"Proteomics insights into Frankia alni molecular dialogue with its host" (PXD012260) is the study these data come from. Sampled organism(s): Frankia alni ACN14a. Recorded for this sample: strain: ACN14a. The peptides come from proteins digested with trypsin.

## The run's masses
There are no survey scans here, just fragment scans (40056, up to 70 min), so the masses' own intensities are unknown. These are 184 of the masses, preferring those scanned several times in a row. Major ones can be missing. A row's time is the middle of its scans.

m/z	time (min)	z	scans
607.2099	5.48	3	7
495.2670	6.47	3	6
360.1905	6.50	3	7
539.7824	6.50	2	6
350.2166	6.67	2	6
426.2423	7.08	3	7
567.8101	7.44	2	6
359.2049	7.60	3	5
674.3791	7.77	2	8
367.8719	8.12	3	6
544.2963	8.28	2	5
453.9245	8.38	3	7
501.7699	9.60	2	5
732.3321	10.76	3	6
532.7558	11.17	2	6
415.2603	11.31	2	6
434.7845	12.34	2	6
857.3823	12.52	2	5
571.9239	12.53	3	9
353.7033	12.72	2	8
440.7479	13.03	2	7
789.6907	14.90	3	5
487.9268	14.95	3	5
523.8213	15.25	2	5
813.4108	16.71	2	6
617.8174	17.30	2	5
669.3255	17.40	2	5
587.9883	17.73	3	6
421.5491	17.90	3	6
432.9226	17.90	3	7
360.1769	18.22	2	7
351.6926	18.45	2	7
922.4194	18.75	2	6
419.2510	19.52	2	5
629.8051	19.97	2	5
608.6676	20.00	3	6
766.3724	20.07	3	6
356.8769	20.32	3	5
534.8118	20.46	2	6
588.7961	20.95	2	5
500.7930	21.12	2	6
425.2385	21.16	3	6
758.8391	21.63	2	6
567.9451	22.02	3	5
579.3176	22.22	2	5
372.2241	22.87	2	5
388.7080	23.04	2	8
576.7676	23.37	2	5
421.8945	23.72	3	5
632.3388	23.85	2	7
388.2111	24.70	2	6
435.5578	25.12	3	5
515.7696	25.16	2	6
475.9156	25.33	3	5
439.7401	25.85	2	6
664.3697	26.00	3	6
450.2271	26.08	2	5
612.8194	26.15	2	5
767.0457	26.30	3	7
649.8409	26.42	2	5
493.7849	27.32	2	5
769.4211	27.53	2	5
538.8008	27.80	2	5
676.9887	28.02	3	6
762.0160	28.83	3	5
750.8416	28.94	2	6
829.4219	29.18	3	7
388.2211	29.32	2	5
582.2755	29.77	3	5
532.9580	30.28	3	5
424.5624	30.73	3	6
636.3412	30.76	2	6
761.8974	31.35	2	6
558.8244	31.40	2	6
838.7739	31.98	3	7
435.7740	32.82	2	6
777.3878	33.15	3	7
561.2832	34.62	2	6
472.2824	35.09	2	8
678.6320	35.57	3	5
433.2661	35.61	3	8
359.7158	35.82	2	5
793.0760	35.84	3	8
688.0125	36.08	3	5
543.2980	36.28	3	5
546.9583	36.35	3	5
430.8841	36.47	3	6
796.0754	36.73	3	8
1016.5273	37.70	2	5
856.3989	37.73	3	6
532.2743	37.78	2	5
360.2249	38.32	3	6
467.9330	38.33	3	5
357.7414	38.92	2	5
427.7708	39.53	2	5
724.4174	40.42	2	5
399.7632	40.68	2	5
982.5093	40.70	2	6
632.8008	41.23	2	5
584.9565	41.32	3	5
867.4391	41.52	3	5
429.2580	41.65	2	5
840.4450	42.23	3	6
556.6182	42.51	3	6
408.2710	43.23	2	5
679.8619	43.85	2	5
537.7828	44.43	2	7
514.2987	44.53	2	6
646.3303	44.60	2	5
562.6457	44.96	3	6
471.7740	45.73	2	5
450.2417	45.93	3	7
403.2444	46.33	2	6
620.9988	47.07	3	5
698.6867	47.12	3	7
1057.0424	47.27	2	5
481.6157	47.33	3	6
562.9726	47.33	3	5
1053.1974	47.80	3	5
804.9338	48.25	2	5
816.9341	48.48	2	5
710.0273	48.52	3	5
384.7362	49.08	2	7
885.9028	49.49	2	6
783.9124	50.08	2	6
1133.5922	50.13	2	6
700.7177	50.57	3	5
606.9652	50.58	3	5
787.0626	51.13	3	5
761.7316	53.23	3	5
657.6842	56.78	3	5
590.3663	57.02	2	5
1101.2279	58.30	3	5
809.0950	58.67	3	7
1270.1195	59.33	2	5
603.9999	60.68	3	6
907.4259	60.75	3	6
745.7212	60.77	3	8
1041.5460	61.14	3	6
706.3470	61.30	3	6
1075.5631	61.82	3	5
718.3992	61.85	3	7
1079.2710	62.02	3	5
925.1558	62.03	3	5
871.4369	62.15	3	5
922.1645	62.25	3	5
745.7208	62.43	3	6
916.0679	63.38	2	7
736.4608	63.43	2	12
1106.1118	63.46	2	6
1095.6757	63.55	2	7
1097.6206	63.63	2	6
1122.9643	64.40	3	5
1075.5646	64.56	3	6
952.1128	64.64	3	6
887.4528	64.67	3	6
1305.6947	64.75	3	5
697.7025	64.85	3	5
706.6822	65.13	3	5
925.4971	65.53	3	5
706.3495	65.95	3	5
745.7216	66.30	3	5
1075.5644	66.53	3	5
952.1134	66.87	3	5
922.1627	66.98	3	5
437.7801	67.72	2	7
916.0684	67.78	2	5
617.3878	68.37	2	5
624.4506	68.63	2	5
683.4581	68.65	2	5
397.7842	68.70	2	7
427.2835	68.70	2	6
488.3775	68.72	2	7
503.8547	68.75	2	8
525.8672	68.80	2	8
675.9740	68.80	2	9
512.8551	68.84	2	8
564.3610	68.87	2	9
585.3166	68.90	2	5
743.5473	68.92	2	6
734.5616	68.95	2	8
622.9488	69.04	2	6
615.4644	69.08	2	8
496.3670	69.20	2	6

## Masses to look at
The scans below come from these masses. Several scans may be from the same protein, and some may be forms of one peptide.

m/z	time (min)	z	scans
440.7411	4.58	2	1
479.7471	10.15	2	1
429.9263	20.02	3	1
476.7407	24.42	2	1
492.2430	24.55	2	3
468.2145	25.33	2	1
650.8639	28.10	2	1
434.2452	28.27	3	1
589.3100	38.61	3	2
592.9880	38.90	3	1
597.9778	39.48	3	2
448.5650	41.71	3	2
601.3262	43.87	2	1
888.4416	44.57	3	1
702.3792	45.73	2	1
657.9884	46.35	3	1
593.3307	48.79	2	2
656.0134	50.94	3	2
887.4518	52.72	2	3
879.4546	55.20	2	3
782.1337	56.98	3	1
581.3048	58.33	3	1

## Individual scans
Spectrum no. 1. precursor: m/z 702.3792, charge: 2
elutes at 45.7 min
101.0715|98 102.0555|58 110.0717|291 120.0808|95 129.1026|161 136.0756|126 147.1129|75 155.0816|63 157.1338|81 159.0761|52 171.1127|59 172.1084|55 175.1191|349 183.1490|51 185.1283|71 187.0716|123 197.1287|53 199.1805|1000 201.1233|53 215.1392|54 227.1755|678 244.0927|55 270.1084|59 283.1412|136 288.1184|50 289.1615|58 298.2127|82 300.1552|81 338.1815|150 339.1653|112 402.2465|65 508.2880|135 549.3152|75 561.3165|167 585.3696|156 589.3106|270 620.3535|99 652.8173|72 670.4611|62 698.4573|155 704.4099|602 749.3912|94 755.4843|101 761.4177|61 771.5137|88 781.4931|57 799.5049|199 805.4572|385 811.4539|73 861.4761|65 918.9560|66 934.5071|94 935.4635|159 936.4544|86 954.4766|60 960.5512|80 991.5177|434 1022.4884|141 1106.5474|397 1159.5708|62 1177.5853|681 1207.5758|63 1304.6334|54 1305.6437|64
Peak annotations:
m/z 175.1191: y1+ +R
m/z 338.1815: y2+ +Y
m/z 508.2880: y4+ +GI
m/z 704.4099: y6+ +PV
m/z 805.4572: y7+ +T
m/z 934.5071: y8+ +E
m/z 991.5177: y9+ +G
m/z 1106.5474: y10+ +D
m/z 1177.5853: y11+ +A
m/z 227.1755: b2+ +LL
m/z 298.2127: b3+ +A
m/z 1159.5708: y11-H2O+
m/z 199.1805: a2+
m/z 157.1338: LA-CO internal
m/z 159.0761: AD-CO internal
m/z 171.1127: GI internal
m/z 185.1283: LA internal
m/z 187.0716: AD internal
m/z 197.1287: PV internal
m/z 244.0927: ADG internal
m/z 270.1084: GET-H2O internal
m/z 288.1184: GET internal
m/z 300.1552: LAD internal
m/z 102.0555: immonium E
m/z 136.0756: immonium Y
Match: LLADGETPVGIYR (0.99)

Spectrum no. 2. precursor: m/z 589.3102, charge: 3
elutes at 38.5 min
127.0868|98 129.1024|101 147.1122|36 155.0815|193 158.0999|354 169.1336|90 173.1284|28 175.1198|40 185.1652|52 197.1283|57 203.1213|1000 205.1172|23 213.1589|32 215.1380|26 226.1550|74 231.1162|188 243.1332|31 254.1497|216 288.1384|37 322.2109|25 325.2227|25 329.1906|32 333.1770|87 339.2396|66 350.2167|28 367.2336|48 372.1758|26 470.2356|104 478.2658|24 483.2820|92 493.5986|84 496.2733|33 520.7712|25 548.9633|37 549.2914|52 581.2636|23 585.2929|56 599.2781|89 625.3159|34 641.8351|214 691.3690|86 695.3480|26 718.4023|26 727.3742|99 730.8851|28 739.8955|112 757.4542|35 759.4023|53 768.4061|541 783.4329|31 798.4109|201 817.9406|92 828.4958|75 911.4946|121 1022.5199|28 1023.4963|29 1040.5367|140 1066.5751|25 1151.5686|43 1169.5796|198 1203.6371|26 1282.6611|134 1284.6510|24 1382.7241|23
Peak annotations:
m/z 147.1122: y1+ +K
m/z 333.1770: y3+ +GE
m/z 470.2356: y4+ +H
m/z 599.2781: y5+ +E
m/z 727.3742: y6+ +K
m/z 798.4109: y7+ +A
m/z 911.4946: y8+ +I
m/z 1040.5367: y9+ +E
m/z 520.7712: y9++
m/z 1169.5796: y10+ +E
m/z 585.2929: y10++
m/z 1282.6611: y11+ +L
m/z 641.8351: y11++
m/z 691.3690: y12++ +V
m/z 739.8955: y13++ +P
m/z 493.5986: y13+++
m/z 768.4061: y14++ +G
m/z 817.9406: y15++ +V
m/z 231.1162: b2+ +MV
m/z 288.1384: b3+ +G
m/z 129.1024: y1-H2O+
m/z 581.2636: y5-H2O+
m/z 1022.5199: y9-H2O+
m/z 1151.5686: y10-H2O+
m/z 730.8851: y13-H2O++
m/z 759.4023: y14-H2O++
m/z 203.1213: a2+
m/z 127.0868: GP-CO internal
m/z 155.0815: GP internal
m/z 169.1336: PV-CO internal
m/z 185.1652: VL-CO internal
m/z 197.1283: PV internal
m/z 213.1589: VL internal
m/z 215.1380: LE-CO internal
m/z 243.1332: LE internal
m/z 254.1497: VGP internal
m/z 367.2336: GPVL internal
m/z 372.1758: LEE internal
Match: MVGPVLEEIAKEHGEK (0.99)

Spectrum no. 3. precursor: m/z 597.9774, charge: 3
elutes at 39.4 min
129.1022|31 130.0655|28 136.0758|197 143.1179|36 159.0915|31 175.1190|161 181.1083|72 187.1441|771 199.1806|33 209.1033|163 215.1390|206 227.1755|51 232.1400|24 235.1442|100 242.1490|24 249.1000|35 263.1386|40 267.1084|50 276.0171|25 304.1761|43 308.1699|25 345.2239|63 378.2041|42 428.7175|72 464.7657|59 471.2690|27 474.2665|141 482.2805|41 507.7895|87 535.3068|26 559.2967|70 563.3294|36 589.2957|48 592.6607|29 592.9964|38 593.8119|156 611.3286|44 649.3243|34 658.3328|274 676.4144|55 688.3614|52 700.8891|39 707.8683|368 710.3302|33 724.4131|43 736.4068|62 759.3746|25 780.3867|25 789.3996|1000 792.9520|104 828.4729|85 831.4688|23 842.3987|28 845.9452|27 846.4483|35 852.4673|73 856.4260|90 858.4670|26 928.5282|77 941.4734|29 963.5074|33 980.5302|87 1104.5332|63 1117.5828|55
Peak annotations:
m/z 175.1190: y1+ +R
m/z 345.2239: y3+ +VA
m/z 474.2665: y4+ +E
m/z 589.2957: y5+ +D
m/z 688.3614: y6+ +V
m/z 858.4670: y8+ +AV
m/z 507.7895: y9++ +R
m/z 593.8119: y11++ +GD
m/z 658.3328: y12++ +E
m/z 707.8683: y13++ +V
m/z 789.3996: y14++ +Y
m/z 845.9452: y15++ +L
m/z 215.1390: b2+ +TL
m/z 378.2041: b3+ +Y
m/z 649.3243: y12-H2O++
m/z 780.3867: y14-H2O++
m/z 187.1441: a2+
m/z 235.1442: YV-CO internal
m/z 263.1386: YV internal
m/z 136.0758: immonium Y
m/z 846.4483: y15++ iso1
Match: TLYVEGDRAVVDEVAR (0.99)
Likely interfering peptide: HALAGLLHQQLEHLGR/3 at m/z 598.34, with b2+ 209.1033, y2+ 232.1400, y4+ 482.2805, b6+ 563.3294, y5+ 611.3286, b7+ 676.4144, y6+ 724.4131, y7+ 852.4673, y8+ 980.5302, y9+ 1117.5828

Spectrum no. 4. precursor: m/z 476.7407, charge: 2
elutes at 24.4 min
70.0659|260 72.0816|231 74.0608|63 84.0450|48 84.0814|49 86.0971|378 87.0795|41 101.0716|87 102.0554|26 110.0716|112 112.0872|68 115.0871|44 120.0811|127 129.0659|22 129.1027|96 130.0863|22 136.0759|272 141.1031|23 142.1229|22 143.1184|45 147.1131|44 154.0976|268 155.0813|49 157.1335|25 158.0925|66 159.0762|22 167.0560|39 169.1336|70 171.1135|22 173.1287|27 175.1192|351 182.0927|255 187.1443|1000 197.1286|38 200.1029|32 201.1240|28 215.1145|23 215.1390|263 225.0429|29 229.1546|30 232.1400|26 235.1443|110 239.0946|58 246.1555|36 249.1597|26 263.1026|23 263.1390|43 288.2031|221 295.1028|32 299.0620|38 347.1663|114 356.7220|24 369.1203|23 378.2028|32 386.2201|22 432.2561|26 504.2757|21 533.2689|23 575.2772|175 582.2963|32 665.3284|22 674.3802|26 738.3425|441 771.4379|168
Against scan 3, this peptide measures about 839.44 Da lighter. The peaks in common include that scan's b2+, b3+ and y1+.
Peak annotations:
m/z 175.1192: y1+ +R
m/z 347.1663: y3+ +GD
m/z 575.2772: y5+ +VE
m/z 738.3425: y6+ +Y
m/z 215.1390: b2+ +TL
m/z 378.2028: b3+ +Y
m/z 158.0925: y1-NH3+
m/z 197.1286: b2-H2O+
m/z 74.0608: a1+
m/z 187.1443: a2+
m/z 235.1443: YV-CO internal
m/z 263.1390: YV internal
m/z 72.0816: immonium V
m/z 84.0450: immonium E-H2O
m/z 86.0971: immonium L/I
m/z 102.0554: immonium E
m/z 112.0872: immonium R-NH3
m/z 136.0759: immonium Y
Match: TLYVEGDR (0.98)

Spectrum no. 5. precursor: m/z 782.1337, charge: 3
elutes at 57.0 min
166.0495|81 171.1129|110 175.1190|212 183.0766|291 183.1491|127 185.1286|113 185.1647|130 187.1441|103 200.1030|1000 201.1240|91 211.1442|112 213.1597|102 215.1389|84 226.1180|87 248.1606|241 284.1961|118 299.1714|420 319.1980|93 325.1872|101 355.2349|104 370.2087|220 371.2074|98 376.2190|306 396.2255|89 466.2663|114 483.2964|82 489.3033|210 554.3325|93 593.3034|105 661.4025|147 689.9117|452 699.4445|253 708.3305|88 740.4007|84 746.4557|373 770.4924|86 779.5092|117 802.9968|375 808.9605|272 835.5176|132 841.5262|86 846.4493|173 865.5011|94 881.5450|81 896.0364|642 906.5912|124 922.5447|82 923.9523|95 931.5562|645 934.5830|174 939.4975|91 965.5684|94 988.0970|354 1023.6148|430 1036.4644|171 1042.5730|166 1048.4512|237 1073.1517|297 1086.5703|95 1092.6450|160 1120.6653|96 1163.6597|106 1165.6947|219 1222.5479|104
Peak annotations:
m/z 248.1606: y2+ +TK
m/z 319.1980: y3+ +A
m/z 376.2190: y4+ +G
m/z 489.3033: y5+ +I
m/z 699.4445: y7+ +PI
m/z 1165.6947: y12+
m/z 661.4025: y13++ +R
m/z 689.9117: y14++ +G
m/z 746.4557: y15++ +L
m/z 802.9968: y16++ +L
m/z 896.0364: y17++ +W
m/z 931.5562: y18++ +A
m/z 988.0970: y19++ +L
m/z 1073.1517: y21++ +VA
m/z 200.1030: b2+ +AQ
m/z 299.1714: b3+ +V
m/z 370.2087: b4+ +A
m/z 483.2964: b5+ +L
m/z 554.3325: b6+ +A
m/z 922.5447: y18-H2O++
m/z 183.0766: b2-NH3+
m/z 466.2663: b5-NH3+
m/z 171.1129: VA internal
m/z 183.1491: PI-CO internal
m/z 185.1286: AL internal
m/z 211.1442: PI internal
m/z 226.1180: PQ internal
m/z 284.1961: VAL internal
m/z 325.1872: PQV internal
m/z 355.2349: VALA internal
m/z 371.2074: LAW internal
m/z 396.2255: PQVA internal
Match: AQVALAWLLGRPQVAAPIIGATK (0.99)
Likely interfering peptide: VLRPGGAIAVWWNDVDAAEFR/3 at m/z 781.41, with y1+ 175.1190, b2+ 213.1597, y5+ 593.3034, y6+ 708.3305, b9+ 835.5176, b10+ 934.5830, y9+ 1036.4644, b11+ 1120.6653, y10+ 1222.5479

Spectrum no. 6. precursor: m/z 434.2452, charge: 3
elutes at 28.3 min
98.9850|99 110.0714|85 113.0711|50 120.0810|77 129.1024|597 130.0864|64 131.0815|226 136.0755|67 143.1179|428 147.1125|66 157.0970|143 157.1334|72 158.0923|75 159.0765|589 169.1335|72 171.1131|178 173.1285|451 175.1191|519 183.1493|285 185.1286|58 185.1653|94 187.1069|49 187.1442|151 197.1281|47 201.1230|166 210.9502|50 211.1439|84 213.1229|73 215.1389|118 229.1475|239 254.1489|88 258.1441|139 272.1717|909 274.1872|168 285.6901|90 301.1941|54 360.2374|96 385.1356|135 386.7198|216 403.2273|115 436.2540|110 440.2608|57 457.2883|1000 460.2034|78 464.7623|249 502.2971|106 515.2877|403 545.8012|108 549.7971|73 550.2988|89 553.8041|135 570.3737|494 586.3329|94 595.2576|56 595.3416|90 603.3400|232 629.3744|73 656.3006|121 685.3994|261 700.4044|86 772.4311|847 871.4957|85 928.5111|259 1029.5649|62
Peak annotations:
m/z 175.1191: y1+ +R
m/z 360.2374: y3+ +GK
m/z 457.2883: y4+ +P
m/z 229.1475: y4++
m/z 570.3737: y5+ +L
m/z 285.6901: y5++
m/z 685.3994: y6+ +D
m/z 772.4311: y7+ +S
m/z 386.7198: y7++
m/z 871.4957: y8+ +V
m/z 436.2540: y8++
m/z 464.7623: y9++ +G
m/z 1029.5649: y10+ +T
m/z 515.2877: y10++
m/z 159.0765: b2+ +TG
m/z 158.0923: y1-NH3+
m/z 440.2608: y4-NH3+
m/z 254.1489: b3-H2O+
m/z 131.0815: a2+
m/z 129.1024: GV-CO internal
m/z 143.1179: GI-CO internal
m/z 157.0970: GV internal
m/z 171.1131: GI internal
m/z 183.1493: LP-CO internal
m/z 187.1069: VS internal
m/z 187.1442: IT-CO internal
m/z 197.1281: IT-H2O internal
m/z 211.1439: LP internal
m/z 215.1389: IT internal
m/z 258.1441: TGV internal
Match: TGITGVSDLPGKR (0.99)

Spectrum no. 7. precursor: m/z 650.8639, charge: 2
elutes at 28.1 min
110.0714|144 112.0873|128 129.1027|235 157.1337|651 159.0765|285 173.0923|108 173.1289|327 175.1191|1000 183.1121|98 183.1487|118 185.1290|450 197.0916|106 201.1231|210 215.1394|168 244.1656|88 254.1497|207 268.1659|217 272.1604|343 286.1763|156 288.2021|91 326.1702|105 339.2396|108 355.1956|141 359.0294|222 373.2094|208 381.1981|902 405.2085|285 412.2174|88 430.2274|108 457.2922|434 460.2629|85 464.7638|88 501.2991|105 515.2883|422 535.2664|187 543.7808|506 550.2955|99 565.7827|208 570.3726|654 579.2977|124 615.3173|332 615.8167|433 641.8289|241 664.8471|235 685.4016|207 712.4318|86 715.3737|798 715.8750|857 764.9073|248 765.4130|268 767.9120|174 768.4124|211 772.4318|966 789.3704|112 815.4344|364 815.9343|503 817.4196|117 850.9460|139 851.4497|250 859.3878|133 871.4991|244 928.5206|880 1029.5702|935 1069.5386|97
Same neutral mass as scan 6, in a different charge state and at about the same time. Recurring here: scan 6's y4+, y5+, y6+, y7+, y8+, y9++, y10+ and y10++.
Peak annotations:
m/z 175.1191: y1+ +R
m/z 457.2922: y4+ +PGK
m/z 570.3726: y5+ +L
m/z 685.4016: y6+ +D
m/z 772.4318: y7+ +S
m/z 871.4991: y8+ +V
m/z 928.5206: y9+ +G
m/z 464.7638: y9++
m/z 1029.5702: y10+ +T
m/z 515.2883: y10++
m/z 159.0765: b2+ +TG
m/z 272.1604: b3+ +I
m/z 373.2094: b4+ +T
m/z 430.2274: b5+ +G
m/z 254.1497: b3-H2O+
m/z 355.1956: b4-H2O+
m/z 412.2174: b5-H2O+
m/z 244.1656: a3+
m/z 268.1659: LPG internal
m/z 326.1702: DLP internal
m/z 112.0873: immonium R-NH3
Match: TGITGVSDLPGKR (0.99)

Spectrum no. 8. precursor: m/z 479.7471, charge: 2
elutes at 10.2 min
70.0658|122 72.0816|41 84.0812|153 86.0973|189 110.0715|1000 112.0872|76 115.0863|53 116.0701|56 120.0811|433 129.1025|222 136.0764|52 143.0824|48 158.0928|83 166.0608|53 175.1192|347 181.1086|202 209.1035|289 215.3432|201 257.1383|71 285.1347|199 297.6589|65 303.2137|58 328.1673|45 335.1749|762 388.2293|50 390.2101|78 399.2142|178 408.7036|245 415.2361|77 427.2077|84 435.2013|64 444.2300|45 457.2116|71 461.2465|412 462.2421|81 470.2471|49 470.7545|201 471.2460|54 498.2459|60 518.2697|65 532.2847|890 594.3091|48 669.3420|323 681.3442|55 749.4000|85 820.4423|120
Peak annotations:
m/z 175.1192: y1+ +R
m/z 390.2101: y4+ +AGS
m/z 461.2465: y5+ +A
m/z 532.2847: y6+ +A
m/z 669.3420: y7+ +H
m/z 335.1749: y7++
m/z 444.2300: y9++ +AF
m/z 143.0824: b2+ +AA
m/z 427.2077: b4+ +FH
m/z 498.2459: b5+ +A
m/z 158.0928: y1-NH3+
m/z 115.0863: a2+
m/z 399.2142: a4+
m/z 181.1086: HA-CO internal
m/z 209.1035: HA internal
m/z 257.1383: FH-CO internal
m/z 285.1347: FH internal
m/z 110.0715: immonium H
m/z 112.0872: immonium R-NH3
m/z 120.0811: immonium F
Match: AAFHAAAGSR (0.99)

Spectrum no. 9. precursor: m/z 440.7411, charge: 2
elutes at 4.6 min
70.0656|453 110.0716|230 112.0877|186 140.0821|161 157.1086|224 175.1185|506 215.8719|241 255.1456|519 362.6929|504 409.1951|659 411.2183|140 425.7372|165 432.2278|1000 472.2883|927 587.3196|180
Peak annotations:
m/z 175.1185: y1+ +R
m/z 472.2883: y4+ +ISP
m/z 587.3196: y5+ +D
m/z 362.6929: y6++ +H
m/z 409.1951: b3+ +RHD
m/z 157.1086: y1-H2O+
m/z 255.1456: y2-NH3+
m/z 432.2278: parent-NH3++
m/z 70.0656: immonium P
m/z 110.0716: immonium H
m/z 112.0877: immonium R-NH3
Match: RHDISPR (0.99)

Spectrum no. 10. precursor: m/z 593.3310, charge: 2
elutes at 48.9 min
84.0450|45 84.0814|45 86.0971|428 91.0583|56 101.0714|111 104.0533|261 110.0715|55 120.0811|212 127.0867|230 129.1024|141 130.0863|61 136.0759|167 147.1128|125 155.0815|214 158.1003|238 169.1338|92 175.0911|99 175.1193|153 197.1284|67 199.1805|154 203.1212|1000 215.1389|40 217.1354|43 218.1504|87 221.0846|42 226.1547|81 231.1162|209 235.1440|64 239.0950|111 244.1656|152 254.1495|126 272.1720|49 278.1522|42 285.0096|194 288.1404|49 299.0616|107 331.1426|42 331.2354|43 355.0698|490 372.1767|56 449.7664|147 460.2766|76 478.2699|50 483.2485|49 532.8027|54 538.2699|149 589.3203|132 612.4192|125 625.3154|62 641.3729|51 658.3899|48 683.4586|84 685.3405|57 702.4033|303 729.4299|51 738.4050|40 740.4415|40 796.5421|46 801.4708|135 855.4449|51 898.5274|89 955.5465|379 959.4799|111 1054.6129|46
Against scan 2, the neutral mass is about 580.26 Da lighter. The peaks in common include scan 2's b2+, b3+ and y1+. Moved by the same mass: that scan's y7+ to 218.1504 (y2+ here), y8+ to 331.2354 (y3+ here), y9+ to 460.2766 (y4+ here), y10+ to 589.3203 (y5+ here), y11+ to 702.4033 (y6+ here).
Peak annotations:
m/z 147.1128: y1+ +K
m/z 218.1504: y2+ +A
m/z 331.2354: y3+ +I
m/z 460.2766: y4+ +E
m/z 589.3203: y5+ +E
m/z 702.4033: y6+ +L
m/z 801.4708: y7+ +V
m/z 898.5274: y8+ +P
m/z 449.7664: y8++
m/z 955.5465: y9+ +G
m/z 1054.6129: y10+ +V
m/z 231.1162: b2+ +MV
m/z 288.1404: b3+ +G
m/z 129.1024: y1-H2O+
m/z 130.0863: y1-NH3+
m/z 203.1212: a2+
m/z 127.0867: GP-CO internal
m/z 155.0815: GP internal
m/z 169.1338: PV-CO internal
m/z 197.1284: PV internal
m/z 254.1495: VGP internal
m/z 372.1767: LEE internal
m/z 84.0450: immonium E-H2O
m/z 84.0814: immonium K-NH3
m/z 86.0971: immonium L/I
m/z 104.0533: immonium M
Match: MVGPVLEEIAK (0.99)

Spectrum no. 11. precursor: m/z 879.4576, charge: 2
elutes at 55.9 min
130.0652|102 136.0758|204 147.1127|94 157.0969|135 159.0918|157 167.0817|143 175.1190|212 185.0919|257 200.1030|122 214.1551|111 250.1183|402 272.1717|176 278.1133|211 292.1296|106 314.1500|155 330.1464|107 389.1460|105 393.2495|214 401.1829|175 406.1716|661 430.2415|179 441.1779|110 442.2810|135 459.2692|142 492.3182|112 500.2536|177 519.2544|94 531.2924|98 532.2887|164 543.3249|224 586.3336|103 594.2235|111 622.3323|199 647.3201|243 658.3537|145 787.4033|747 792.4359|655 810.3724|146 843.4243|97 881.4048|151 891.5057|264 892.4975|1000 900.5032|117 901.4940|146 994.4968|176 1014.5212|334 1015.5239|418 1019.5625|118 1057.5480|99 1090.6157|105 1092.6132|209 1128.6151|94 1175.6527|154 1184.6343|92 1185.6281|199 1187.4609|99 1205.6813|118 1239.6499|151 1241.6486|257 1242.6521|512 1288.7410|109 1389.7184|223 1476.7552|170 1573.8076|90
Peak annotations:
m/z 147.1127: y1+ +K
m/z 393.2495: y3+ +FV
m/z 492.3182: y4+ +V
m/z 892.4975: y8+
m/z 1092.6132: y10+ +SI
m/z 1239.6499: y11+ +M(ox)
m/z 278.1133: b2+ +NY
m/z 406.1716: b3+ +Q
m/z 519.2544: b4+ +I
m/z 1175.6527: y11-CH4SO+
m/z 1288.7410: y12-CH4SO+
m/z 389.1460: b3-NH3+
m/z 250.1183: a2+
m/z 330.1464: PTM internal
m/z 401.1829: PTMA internal
m/z 500.2536: PTMAV internal
m/z 647.3201: PTMAVF internal
m/z 136.0758: immonium Y
Match: NYQIM(ox)SIPTMAVFVK (0.90)

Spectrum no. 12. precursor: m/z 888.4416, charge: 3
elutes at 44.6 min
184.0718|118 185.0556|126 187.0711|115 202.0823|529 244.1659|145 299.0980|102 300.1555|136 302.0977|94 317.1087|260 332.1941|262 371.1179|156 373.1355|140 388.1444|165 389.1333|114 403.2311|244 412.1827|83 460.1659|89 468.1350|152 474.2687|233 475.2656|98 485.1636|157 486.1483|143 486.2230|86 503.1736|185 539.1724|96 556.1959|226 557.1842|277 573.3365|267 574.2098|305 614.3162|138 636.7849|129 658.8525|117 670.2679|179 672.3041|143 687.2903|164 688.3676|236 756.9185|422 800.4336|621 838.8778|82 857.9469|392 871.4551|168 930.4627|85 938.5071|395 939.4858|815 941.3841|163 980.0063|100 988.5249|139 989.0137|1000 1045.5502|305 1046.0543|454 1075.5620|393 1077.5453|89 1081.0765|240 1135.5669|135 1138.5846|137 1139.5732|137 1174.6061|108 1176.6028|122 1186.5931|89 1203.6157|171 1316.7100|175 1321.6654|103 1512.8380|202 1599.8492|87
Peak annotations:
m/z 332.1941: y3+ +GQK
m/z 403.2311: y4+ +A
m/z 474.2687: y5+ +A
m/z 573.3365: y6+ +V
m/z 688.3676: y7+ +D
m/z 938.5071: y9+ +HI
m/z 1075.5620: y10+ +H
m/z 1203.6157: y11+ +Q
m/z 1316.7100: y12+ +L
m/z 658.8525: y12++
m/z 1512.8380: y14+ +PV
m/z 756.9185: y14++
m/z 1599.8492: y15+ +S
m/z 800.4336: y15++
m/z 857.9469: y16++ +D
m/z 939.4858: y17++ +Y
m/z 989.0137: y18++ +V
m/z 1045.5502: y19++ +I
m/z 1081.0765: y20++ +A
m/z 1138.5846: y21++ +D
m/z 202.0823: b2+ +NS
m/z 317.1087: b3+ +D
m/z 388.1444: b4+ +A
m/z 503.1736: b5+ +D
m/z 574.2098: b6+ +A
m/z 687.2903: b7+ +I
m/z 1186.5931: y11-NH3+
m/z 930.4627: y17-H2O++
m/z 980.0063: y18-H2O++
m/z 184.0718: b2-H2O+
m/z 185.0556: b2-NH3+
m/z 299.0980: b3-H2O+
m/z 371.1179: b4-NH3+
m/z 485.1636: b5-H2O+
m/z 486.1483: b5-NH3+
m/z 556.1959: b6-H2O+
m/z 557.1842: b6-NH3+
m/z 670.2679: b7-NH3+
m/z 187.0711: DA internal
m/z 300.1555: DAI internal
m/z 302.0977: DAD internal
m/z 373.1355: DADA internal
m/z 389.1333: SDAD internal
m/z 1046.0543: y19++ iso1
Match: NSDADAIVYDSPVLQHHIDVAAGQK (0.99)

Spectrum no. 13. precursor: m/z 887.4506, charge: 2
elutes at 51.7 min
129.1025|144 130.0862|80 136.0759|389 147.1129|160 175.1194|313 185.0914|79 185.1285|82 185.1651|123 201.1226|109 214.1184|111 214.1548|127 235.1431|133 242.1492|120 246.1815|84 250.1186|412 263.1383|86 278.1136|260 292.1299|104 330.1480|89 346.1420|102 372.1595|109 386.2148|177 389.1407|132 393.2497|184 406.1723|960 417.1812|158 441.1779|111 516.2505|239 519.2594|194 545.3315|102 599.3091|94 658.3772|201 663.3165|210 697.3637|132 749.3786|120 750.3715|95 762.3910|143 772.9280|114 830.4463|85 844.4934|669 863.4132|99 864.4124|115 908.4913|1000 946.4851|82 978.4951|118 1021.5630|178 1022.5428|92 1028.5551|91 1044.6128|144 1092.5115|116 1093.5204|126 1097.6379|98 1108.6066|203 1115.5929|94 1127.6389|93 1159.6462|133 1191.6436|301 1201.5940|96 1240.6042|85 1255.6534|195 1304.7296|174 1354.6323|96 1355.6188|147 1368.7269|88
Against scan 11, this peptide measures about 15.99 Da heavier. The peaks in common include that scan's b2+, b3+, b4+, y1+ and y3+. Moved by the same mass: that scan's y8+ to 908.4913, y10+ to 1108.6066, y11+ to 1255.6534.
Peak annotations:
m/z 147.1129: y1+ +K
m/z 246.1815: y2+ +V
m/z 393.2497: y3+ +F
m/z 908.4913: y8+
m/z 1108.6066: y10+ +SI
m/z 1255.6534: y11+ +M(ox)
m/z 1368.7269: y12+ +I
m/z 278.1136: b2+ +NY
m/z 406.1723: b3+ +Q
m/z 519.2594: b4+ +I
m/z 129.1025: y1-H2O+
m/z 130.0862: y1-NH3+
m/z 844.4934: y8-CH4SO+
m/z 1044.6128: y10-CH4SO+
m/z 1191.6436: y11-CH4SO+
m/z 1304.7296: y12-CH4SO+
m/z 250.1186: a2+
m/z 346.1420: PTM(ox) internal
m/z 417.1812: PTM(ox)A internal
m/z 516.2505: PTM(ox)AV internal
m/z 663.3165: PTM(ox)AVF internal
m/z 136.0759: immonium Y
Match: NYQIM(ox)SIPTM(ox)AVFVK (0.99)

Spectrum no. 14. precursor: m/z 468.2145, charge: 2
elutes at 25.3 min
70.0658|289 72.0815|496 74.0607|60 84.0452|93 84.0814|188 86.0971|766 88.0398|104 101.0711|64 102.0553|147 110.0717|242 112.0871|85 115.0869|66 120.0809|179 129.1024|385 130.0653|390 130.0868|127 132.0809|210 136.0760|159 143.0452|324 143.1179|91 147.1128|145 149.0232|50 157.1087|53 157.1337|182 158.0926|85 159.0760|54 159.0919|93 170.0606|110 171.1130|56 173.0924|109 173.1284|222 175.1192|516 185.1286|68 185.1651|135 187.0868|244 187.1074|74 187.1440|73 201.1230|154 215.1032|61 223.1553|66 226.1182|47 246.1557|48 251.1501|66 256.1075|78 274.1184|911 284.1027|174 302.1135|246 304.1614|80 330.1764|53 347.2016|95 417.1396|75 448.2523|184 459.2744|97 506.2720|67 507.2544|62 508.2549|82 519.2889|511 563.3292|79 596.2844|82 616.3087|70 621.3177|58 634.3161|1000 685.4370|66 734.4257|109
Peak annotations:
m/z 175.1192: y1+ +R
m/z 246.1557: y2+ +A
m/z 347.2016: y3+ +T
m/z 448.2523: y4+ +T
m/z 519.2889: y5+ +A
m/z 634.3161: y6+ +D
m/z 302.1135: b2+ +DW
m/z 417.1396: b3+ +D
m/z 157.1087: y1-H2O+
m/z 158.0926: y1-NH3+
m/z 330.1764: y3-NH3+
m/z 616.3087: y6-H2O+
m/z 284.1027: b2-H2O+
m/z 88.0398: a1+
m/z 274.1184: a2+
m/z 74.0607: immonium T
m/z 112.0871: immonium R-NH3
m/z 159.0919: immonium W
Match: DWDATTAR (0.99)

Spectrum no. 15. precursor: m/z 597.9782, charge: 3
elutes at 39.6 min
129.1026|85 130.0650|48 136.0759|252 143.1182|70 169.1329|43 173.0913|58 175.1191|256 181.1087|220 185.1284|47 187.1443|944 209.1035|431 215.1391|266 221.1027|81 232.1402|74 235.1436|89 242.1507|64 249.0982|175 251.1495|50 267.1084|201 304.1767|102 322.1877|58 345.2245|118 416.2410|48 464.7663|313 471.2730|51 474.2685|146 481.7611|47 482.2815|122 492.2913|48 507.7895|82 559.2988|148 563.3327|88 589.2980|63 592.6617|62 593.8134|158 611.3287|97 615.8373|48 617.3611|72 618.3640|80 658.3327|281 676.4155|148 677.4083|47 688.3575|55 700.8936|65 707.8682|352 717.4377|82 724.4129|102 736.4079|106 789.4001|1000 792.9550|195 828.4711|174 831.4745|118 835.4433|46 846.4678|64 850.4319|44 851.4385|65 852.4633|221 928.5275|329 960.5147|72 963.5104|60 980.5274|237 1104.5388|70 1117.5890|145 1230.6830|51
The same precursor as scan 3 and at about the same time. Shared peaks include that scan's y4+, y5+, y6+, y9++, y11++, y12++, y13++ and y14++.
Peak annotations:
m/z 175.1191: y1+ +R
m/z 345.2245: y3+ +VA
m/z 474.2685: y4+ +E
m/z 589.2980: y5+ +D
m/z 688.3575: y6+ +V
m/z 507.7895: y9++ +RAV
m/z 593.8134: y11++ +GD
m/z 658.3327: y12++ +E
m/z 707.8682: y13++ +V
m/z 789.4001: y14++ +Y
m/z 215.1391: b2+ +TL
m/z 187.1443: a2+
m/z 136.0759: immonium Y
Match: TLYVEGDRAVVDEVAR (0.99)
Likely interfering peptide: HALAGLLHQQLEHLGR/3 at m/z 598.34, with b2+ 209.1035, y2+ 232.1402, b3+ 322.1877, y4+ 482.2815, b6+ 563.3327, y5+ 611.3287, b7+ 676.4155, y6+ 724.4129, y7+ 852.4633, y8+ 980.5274, y9+ 1117.5890

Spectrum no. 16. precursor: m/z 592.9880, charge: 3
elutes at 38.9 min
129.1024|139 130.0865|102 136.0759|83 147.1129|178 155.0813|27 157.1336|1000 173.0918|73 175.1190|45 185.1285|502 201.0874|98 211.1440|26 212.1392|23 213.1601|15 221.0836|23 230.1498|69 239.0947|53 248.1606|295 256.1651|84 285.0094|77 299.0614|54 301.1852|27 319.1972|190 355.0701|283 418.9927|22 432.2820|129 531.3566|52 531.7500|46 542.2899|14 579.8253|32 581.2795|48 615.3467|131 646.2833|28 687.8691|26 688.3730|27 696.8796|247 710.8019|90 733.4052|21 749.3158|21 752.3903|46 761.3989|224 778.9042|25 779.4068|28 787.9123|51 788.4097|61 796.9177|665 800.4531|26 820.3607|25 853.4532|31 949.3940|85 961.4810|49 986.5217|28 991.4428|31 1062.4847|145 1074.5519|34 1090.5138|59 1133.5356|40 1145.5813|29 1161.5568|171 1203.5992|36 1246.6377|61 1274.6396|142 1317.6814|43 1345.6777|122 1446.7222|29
Peak annotations:
m/z 147.1129: y1+ +K
m/z 248.1606: y2+ +T
m/z 319.1972: y3+ +A
m/z 432.2820: y4+ +L
m/z 531.3566: y5+ +V
m/z 579.8253: y10++
m/z 615.3467: y11++ +A
m/z 696.8796: y12++ +Y
m/z 761.3989: y13++ +E
m/z 796.9177: y14++ +A
m/z 853.4532: y15++ +L
m/z 185.1285: b2+ +AL
m/z 256.1651: b3+ +A
m/z 1133.5356: b10+
m/z 1345.6777: b12+ +IV
m/z 129.1024: y1-H2O+
m/z 130.0865: y1-NH3+
m/z 230.1498: y2-H2O+
m/z 301.1852: y3-H2O+
m/z 687.8691: y12-H2O++
m/z 688.3730: y12-NH3++
m/z 752.3903: y13-H2O++
m/z 787.9123: y14-H2O++
m/z 788.4097: y14-NH3++
m/z 157.1336: a2+
m/z 1317.6814: a12+
m/z 155.0813: AT-H2O internal
m/z 173.0918: AT internal
m/z 201.0874: AE internal
m/z 213.1601: IV internal
m/z 136.0759: immonium Y
Match: ALAEYANRDEIVLATK (0.99)

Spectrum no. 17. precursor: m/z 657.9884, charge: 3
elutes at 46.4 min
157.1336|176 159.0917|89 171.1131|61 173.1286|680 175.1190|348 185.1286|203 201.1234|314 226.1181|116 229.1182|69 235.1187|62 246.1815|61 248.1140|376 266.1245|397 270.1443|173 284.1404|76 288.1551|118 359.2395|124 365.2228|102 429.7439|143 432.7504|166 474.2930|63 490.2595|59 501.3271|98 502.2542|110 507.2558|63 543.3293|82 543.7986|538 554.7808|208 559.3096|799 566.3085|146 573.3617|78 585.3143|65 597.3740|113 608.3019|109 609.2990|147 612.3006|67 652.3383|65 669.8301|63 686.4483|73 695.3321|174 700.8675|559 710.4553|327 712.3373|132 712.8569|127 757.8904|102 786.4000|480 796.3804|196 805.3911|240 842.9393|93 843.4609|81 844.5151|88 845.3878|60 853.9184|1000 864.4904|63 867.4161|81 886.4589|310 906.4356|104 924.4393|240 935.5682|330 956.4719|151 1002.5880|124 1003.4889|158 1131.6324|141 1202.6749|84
Peak annotations:
m/z 175.1190: y1+ +R
m/z 566.3085: y4+ +PFF
m/z 864.4904: y7+ +AAR
m/z 432.7504: y7++
m/z 490.2595: y8++ +D
m/z 554.7808: y9++ +E
m/z 612.3006: y10++ +D
m/z 805.3911: y13++ +WSL
m/z 853.9184: y14++ +P
m/z 266.1245: b3+ +GAH
m/z 796.3804: y13-H2O++
m/z 248.1140: b3-H2O+
m/z 159.0917: immonium W
Match: GAHPWSLDEDAARPFFR (0.99)
Likely interfering peptide: RLEVVLPAGLGATSTSSASR/3 at m/z 658.03, with y5+ 507.2558, b5+ 597.3740, y6+ 608.3019, y7+ 695.3321, b6+ 710.4553, y9+ 867.4161, y10+ 924.4393, b9+ 935.5682

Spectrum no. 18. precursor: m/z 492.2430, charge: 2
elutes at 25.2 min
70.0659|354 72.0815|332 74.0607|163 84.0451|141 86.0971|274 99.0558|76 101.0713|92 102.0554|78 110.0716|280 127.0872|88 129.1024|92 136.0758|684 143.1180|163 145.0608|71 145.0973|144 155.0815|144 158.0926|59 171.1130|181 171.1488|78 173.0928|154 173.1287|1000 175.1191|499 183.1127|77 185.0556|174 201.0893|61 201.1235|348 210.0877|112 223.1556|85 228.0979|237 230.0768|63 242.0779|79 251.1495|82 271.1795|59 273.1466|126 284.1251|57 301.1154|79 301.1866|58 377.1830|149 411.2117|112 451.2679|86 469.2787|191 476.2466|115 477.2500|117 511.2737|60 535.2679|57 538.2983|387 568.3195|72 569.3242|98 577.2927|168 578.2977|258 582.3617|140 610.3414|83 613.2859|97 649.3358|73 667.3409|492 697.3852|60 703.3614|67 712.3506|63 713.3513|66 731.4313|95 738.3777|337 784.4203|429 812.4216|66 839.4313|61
Peak annotations:
m/z 175.1191: y1+ +R
m/z 451.2679: y3+ +YL
m/z 538.2983: y4+ +S
m/z 667.3409: y5+ +E
m/z 738.3777: y6+ +A
m/z 839.4313: y7+ +T
m/z 145.0608: b2+ +GS
m/z 158.0926: y1-NH3+
m/z 271.1795: y2-NH3+
m/z 649.3358: y5-H2O+
m/z 411.2117: y7-H2O++
m/z 228.0979: b3-H2O+
m/z 74.0607: immonium T
m/z 84.0451: immonium E-H2O
m/z 86.0971: immonium L/I
m/z 102.0554: immonium E
m/z 136.0758: immonium Y
Match: GSTAESYLR (0.99)

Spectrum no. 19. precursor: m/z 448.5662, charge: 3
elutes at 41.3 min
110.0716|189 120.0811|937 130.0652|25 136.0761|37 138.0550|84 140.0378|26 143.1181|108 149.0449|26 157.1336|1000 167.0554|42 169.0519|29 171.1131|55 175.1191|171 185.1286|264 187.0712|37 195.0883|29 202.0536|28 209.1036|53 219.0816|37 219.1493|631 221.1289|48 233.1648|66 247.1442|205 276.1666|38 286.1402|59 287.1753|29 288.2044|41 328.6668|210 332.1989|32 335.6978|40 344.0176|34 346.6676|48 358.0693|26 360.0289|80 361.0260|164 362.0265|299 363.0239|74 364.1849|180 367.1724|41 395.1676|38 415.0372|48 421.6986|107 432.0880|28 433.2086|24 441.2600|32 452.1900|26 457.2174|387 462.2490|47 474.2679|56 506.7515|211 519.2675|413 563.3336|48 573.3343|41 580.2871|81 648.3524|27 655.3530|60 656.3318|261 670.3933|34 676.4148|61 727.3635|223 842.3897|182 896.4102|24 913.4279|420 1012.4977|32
Peak annotations:
m/z 175.1191: y1+ +R
m/z 276.1666: y2+ +T
m/z 462.2490: y3+ +W
m/z 519.2675: y4+ +G
m/z 656.3318: y5+ +H
m/z 328.6668: y5++
m/z 727.3635: y6+ +A
m/z 364.1849: y6++
m/z 842.3897: y7+ +D
m/z 421.6986: y7++
m/z 913.4279: y8+ +A
m/z 457.2174: y8++
m/z 1012.4977: y9+ +V
m/z 506.7515: y9++
m/z 580.2871: y10++ +F
m/z 185.1286: b2+ +AL
m/z 332.1989: b3+ +F
m/z 157.1336: a2+
m/z 143.1181: VA-CO internal
m/z 171.1131: VA internal
m/z 187.0712: AD internal
m/z 195.0883: HG internal
m/z 209.1036: AH internal
m/z 219.1493: FV-CO internal
m/z 247.1442: FV internal
m/z 286.1402: VAD internal
m/z 395.1676: ADAH internal
m/z 433.2086: FVAD internal
m/z 110.0716: immonium H
m/z 120.0811: immonium F
Match: ALFVADAHGWTR (0.99)
Likely interfering peptide: RLGNVDIVGELR/3 at m/z 447.59, with y2+ 288.2044, b4+ 441.2600, y4+ 474.2679, y5+ 573.3343, b6+ 655.3530

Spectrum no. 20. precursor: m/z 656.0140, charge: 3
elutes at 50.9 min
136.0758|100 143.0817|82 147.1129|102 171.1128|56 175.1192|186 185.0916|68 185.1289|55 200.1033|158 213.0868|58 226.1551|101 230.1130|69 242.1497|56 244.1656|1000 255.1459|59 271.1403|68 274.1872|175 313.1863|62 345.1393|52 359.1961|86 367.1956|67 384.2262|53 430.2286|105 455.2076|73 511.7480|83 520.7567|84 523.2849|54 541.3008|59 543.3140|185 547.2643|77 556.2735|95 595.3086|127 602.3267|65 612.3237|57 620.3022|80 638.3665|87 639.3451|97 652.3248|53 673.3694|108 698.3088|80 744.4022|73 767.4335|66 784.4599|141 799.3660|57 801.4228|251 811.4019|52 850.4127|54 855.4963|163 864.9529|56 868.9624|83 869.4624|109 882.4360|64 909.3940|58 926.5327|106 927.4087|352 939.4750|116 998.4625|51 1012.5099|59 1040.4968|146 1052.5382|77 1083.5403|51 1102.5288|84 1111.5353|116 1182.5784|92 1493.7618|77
Peak annotations:
m/z 147.1129: y1+ +K
m/z 244.1656: y2+ +P
m/z 359.1961: y3+ +D
m/z 430.2286: y4+ +A
m/z 543.3140: y5+ +L
m/z 784.4599: y7+ +QL
m/z 855.4963: y8+ +A
m/z 926.5327: y9+ +A
m/z 868.9624: y16++
m/z 230.1130: b3+ +GAT
m/z 927.4087: b9+
m/z 1040.4968: b10+ +L
m/z 520.7567: b10++
m/z 1111.5353: b11+ +A
m/z 556.2735: b11++
m/z 1182.5784: b12+ +A
m/z 226.1551: y2-H2O+
m/z 767.4335: y7-NH3+
m/z 384.2262: y7-NH3++
m/z 909.3940: b9-H2O+
m/z 455.2076: b9-H2O++
m/z 511.7480: b10-H2O++
m/z 547.2643: b11-H2O++
m/z 1012.5099: a10+
m/z 1083.5403: a11+
m/z 143.0817: AA internal
m/z 185.0916: DP-CO internal
m/z 185.1289: LA internal
m/z 200.1033: AQ internal
m/z 213.0868: DP internal
m/z 242.1497: QL internal
m/z 271.1403: AAQ internal
m/z 313.1863: AQL internal
m/z 698.3088: PERDAE internal
m/z 869.4624: y16++ iso1
Match: GATPERDAELAAQLLADPK (0.99)
Likely interfering peptide: PTEPAVITGADLGAAEQAVR/3 at m/z 656.01, with y1+ 175.1192, y2+ 274.1872, b6+ 595.3086, y5+ 602.3267, y7+ 744.4022, y8+ 801.4228

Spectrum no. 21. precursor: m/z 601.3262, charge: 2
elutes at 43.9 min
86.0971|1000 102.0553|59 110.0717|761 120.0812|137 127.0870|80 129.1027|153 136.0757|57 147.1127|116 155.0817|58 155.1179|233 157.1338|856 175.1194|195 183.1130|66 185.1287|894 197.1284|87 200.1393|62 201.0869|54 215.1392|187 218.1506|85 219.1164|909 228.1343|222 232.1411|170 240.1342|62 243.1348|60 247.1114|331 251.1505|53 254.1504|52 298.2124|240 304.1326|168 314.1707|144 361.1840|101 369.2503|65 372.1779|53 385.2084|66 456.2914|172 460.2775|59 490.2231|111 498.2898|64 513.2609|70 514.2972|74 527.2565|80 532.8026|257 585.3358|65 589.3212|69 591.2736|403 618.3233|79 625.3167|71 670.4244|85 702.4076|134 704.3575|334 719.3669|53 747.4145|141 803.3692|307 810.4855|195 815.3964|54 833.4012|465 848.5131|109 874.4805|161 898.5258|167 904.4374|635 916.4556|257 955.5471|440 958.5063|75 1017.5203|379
Compared with scan 10, this peptide measures about 15.99 Da heavier. Recurring here: that scan's y1+, y2+, y4+, y5+, y6+, y8+ and y9+. Moved by the same mass: scan 10's b2+ to 247.1114, b3+ to 304.1326.
Peak annotations:
m/z 147.1127: y1+ +K
m/z 218.1506: y2+ +A
m/z 460.2775: y4+ +EI
m/z 589.3212: y5+ +E
m/z 702.4076: y6+ +L
m/z 898.5258: y8+ +PV
m/z 955.5471: y9+ +G
m/z 247.1114: b2+ +M(ox)V
m/z 304.1326: b3+ +G
m/z 129.1027: y1-H2O+
m/z 200.1393: y2-H2O+
m/z 183.1130: b2-CH4SO+
m/z 240.1342: b3-CH4SO+
m/z 219.1164: a2+
m/z 254.1504: VGP internal
m/z 314.1707: EIA internal
m/z 372.1779: LEE internal
m/z 86.0971: immonium L/I
m/z 102.0553: immonium E
Match: M(ox)VGPVLEEIAK (0.90)
Likely interfering peptide: AILAEITEEGR/2 at m/z 601.32, with y1+ 175.1194, b2+ 185.1287, y2+ 232.1411, b3+ 298.2124, y3+ 361.1840, b4+ 369.2503, y4+ 490.2231, b5+ 498.2898, y5+ 591.2736, y6+ 704.3575, y7+ 833.4012, y8+ 904.4374, y9+ 1017.5203

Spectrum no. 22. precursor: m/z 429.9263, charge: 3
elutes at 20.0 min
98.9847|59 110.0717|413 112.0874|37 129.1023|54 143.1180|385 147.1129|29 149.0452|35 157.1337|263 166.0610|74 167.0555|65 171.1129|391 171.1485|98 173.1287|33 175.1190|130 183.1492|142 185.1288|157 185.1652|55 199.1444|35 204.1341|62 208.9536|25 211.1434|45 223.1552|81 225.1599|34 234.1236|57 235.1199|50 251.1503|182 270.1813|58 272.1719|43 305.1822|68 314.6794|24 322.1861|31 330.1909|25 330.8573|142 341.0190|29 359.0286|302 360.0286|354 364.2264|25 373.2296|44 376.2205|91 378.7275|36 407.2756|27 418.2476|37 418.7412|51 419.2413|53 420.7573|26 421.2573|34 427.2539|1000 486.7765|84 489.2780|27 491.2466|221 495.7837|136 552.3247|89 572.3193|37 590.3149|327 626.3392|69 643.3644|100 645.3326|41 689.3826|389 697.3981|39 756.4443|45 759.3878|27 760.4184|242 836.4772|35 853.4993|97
Peak annotations:
m/z 175.1190: y1+ +R
m/z 272.1719: y2+ +P
m/z 643.3644: y6+
m/z 322.1861: y6++
m/z 756.4443: y7+ +I
m/z 378.7275: y7++
m/z 853.4993: y8+ +P
m/z 427.2539: y8++
m/z 495.7837: y9++ +H
m/z 330.8573: y9+++
m/z 552.3247: y10++ +L
m/z 185.1288: b2+ +AL
m/z 626.3392: y6-NH3+
m/z 836.4772: y8-NH3+
m/z 418.2476: y8-H2O++
m/z 418.7412: y8-NH3++
m/z 486.7765: y9-H2O++
m/z 157.1337: a2+
m/z 419.2413: HPIA internal
m/z 110.0717: immonium H
m/z 112.0874: immonium R-NH3
Match: ALLHPIAGSRPR (0.99)
Likely interfering peptide: VAVVDATGK/2 at m/z 430.25, with y1+ 147.1129, b2+ 171.1129, y2+ 204.1341, b3+ 270.1813, y3+ 305.1822, y4+ 376.2205, y5+ 491.2466, y6+ 590.3149, y7+ 689.3826, y8+ 760.4184

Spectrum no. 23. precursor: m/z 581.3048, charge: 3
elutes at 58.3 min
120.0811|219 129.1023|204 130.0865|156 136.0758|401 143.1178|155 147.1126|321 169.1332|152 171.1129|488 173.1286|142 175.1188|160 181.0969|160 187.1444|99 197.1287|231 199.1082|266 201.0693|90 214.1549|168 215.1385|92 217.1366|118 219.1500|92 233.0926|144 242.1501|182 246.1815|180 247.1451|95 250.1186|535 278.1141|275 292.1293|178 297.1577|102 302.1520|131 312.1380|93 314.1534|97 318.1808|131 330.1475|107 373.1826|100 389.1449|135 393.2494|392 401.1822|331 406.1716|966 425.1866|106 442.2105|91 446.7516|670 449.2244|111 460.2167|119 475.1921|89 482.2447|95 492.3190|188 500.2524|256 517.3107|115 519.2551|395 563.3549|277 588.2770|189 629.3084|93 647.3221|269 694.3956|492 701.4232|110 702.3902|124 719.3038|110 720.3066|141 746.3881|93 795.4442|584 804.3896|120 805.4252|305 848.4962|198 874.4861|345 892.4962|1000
Against scan 11, this peptide measures about 16.01 Da lighter. Recurring here: that scan's b2+, b3+, b4+, y1+, y3+, y4+ and y8+.
Peak annotations:
m/z 147.1126: y1+ +K
m/z 246.1815: y2+ +V
m/z 393.2494: y3+ +F
m/z 197.1287: y3++
m/z 492.3190: y4+ +V
m/z 563.3549: y5+ +A
m/z 694.3956: y6+ +M
m/z 795.4442: y7+ +T
m/z 892.4962: y8+ +P
m/z 446.7516: y8++
m/z 278.1141: b2+ +NY
m/z 406.1716: b3+ +Q
m/z 519.2551: b4+ +I
m/z 129.1023: y1-H2O+
m/z 130.0865: y1-NH3+
m/z 874.4861: y8-H2O+
m/z 805.4252: y14-H2O++
m/z 389.1449: b3-NH3+
m/z 720.3066: b6-NH3+
m/z 250.1186: a2+
m/z 143.1178: AV-CO internal
m/z 171.1129: AV internal
m/z 181.0969: PT-H2O internal
m/z 199.1082: PT internal
m/z 214.1549: QI-CO internal
m/z 219.1500: VF-CO internal
m/z 242.1501: QI internal
m/z 247.1451: VF internal
m/z 292.1293: YQ internal
m/z 302.1520: MAV internal
m/z 312.1380: PTM-H2O internal
m/z 318.1808: AVF internal
m/z 330.1475: PTM internal
m/z 401.1822: PTMA internal
m/z 449.2244: MAVF internal
m/z 500.2524: PTMAV internal
m/z 647.3221: PTMAVF internal
m/z 120.0811: immonium F
m/z 136.0758: immonium Y
Match: NYQIMSIPTMAVFVK (0.99)

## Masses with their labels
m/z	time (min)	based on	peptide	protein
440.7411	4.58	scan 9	RHDISPR	ABC transport system glutamine-binding protein (Q0RL82)
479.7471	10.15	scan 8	AAFHAAAGSR	trpE
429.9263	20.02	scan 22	ALLHPIAGSRPR	trpE
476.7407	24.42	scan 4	TLYVEGDR	Aldo/keto oxidoreductase, NAD(P)-dependent, related to aryl-alcohol dehydrogenases (Q0RIQ3)
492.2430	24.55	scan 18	GSTAESYLR	ABC transport system glutamine-binding protein (Q0RL82)
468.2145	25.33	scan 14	DWDATTAR	Aldo/keto oxidoreductase, NAD(P)-dependent, related to aryl-alcohol dehydrogenases (Q0RIQ3)
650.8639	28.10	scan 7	TGITGVSDLPGKR	ABC transport system glutamine-binding protein (Q0RL82)
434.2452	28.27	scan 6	TGITGVSDLPGKR	ABC transport system glutamine-binding protein (Q0RL82)
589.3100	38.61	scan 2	MVGPVLEEIAKEHGEK	trxA
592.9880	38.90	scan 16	ALAEYANRDEIVLATK	Aldo/keto oxidoreductase, NAD(P)-dependent, related to aryl-alcohol dehydrogenases (Q0RIQ3)
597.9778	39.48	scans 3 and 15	TLYVEGDRAVVDEVAR	Aldo/keto oxidoreductase, NAD(P)-dependent, related to aryl-alcohol dehydrogenases (Q0RIQ3)
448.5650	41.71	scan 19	ALFVADAHGWTR	Aldo/keto oxidoreductase, NAD(P)-dependent, related to aryl-alcohol dehydrogenases (Q0RIQ3)
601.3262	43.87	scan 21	M(ox)VGPVLEEIAK	trxA
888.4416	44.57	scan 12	NSDADAIVYDSPVLQHHIDVAAGQK	ABC transport system glutamine-binding protein (Q0RL82)
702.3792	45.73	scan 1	LLADGETPVGIYR	trpE
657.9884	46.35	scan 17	GAHPWSLDEDAARPFFR	Aldo/keto oxidoreductase, NAD(P)-dependent, related to aryl-alcohol dehydrogenases (Q0RIQ3)
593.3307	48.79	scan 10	MVGPVLEEIAK	trxA
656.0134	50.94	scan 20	GATPERDAELAAQLLADPK	trpE
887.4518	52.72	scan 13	NYQIM(ox)SIPTM(ox)AVFVK	trxA
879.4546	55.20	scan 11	NYQIM(ox)SIPTMAVFVK	trxA
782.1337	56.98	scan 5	AQVALAWLLGRPQVAAPIIGATK	Aldo/keto oxidoreductase, NAD(P)-dependent, related to aryl-alcohol dehydrogenases (Q0RIQ3)
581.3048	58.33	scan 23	NYQIMSIPTMAVFVK	trxA

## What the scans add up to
- Scans 1, 8, 20 and 22: 4 peptides of Anthranilate synthase component 1 (trpE, Q0RFX6). These scans cover residues 11-20, 29-41 and 319-349 of its 512 residues.
- Scans 2, 10, 11, 13, 21 and 23: 3 peptides of Thioredoxin (trxA, Q0RAP5). These scans cover residues 37-52 and 69-83 of its 107 residues.
- Scans 3, 4, 5, 14, 15, 16, 17 and 19: 7 peptides of Aldo/keto oxidoreductase, NAD(P)-dependent, related to aryl-alcohol dehydrogenases (FRAAL3972, Q0RIQ3). These scans cover residues 29-45, 73-88, 169-180, 224-231, 240-255 and 265-287 of its 323 residues.
- Scans 6, 7, 9, 12 and 18: 4 peptides of ABC transport system glutamine-binding protein (FRAAL3079, Q0RL82). These scans cover residues 252-264, 270-285 and 299-323 of its 375 residues.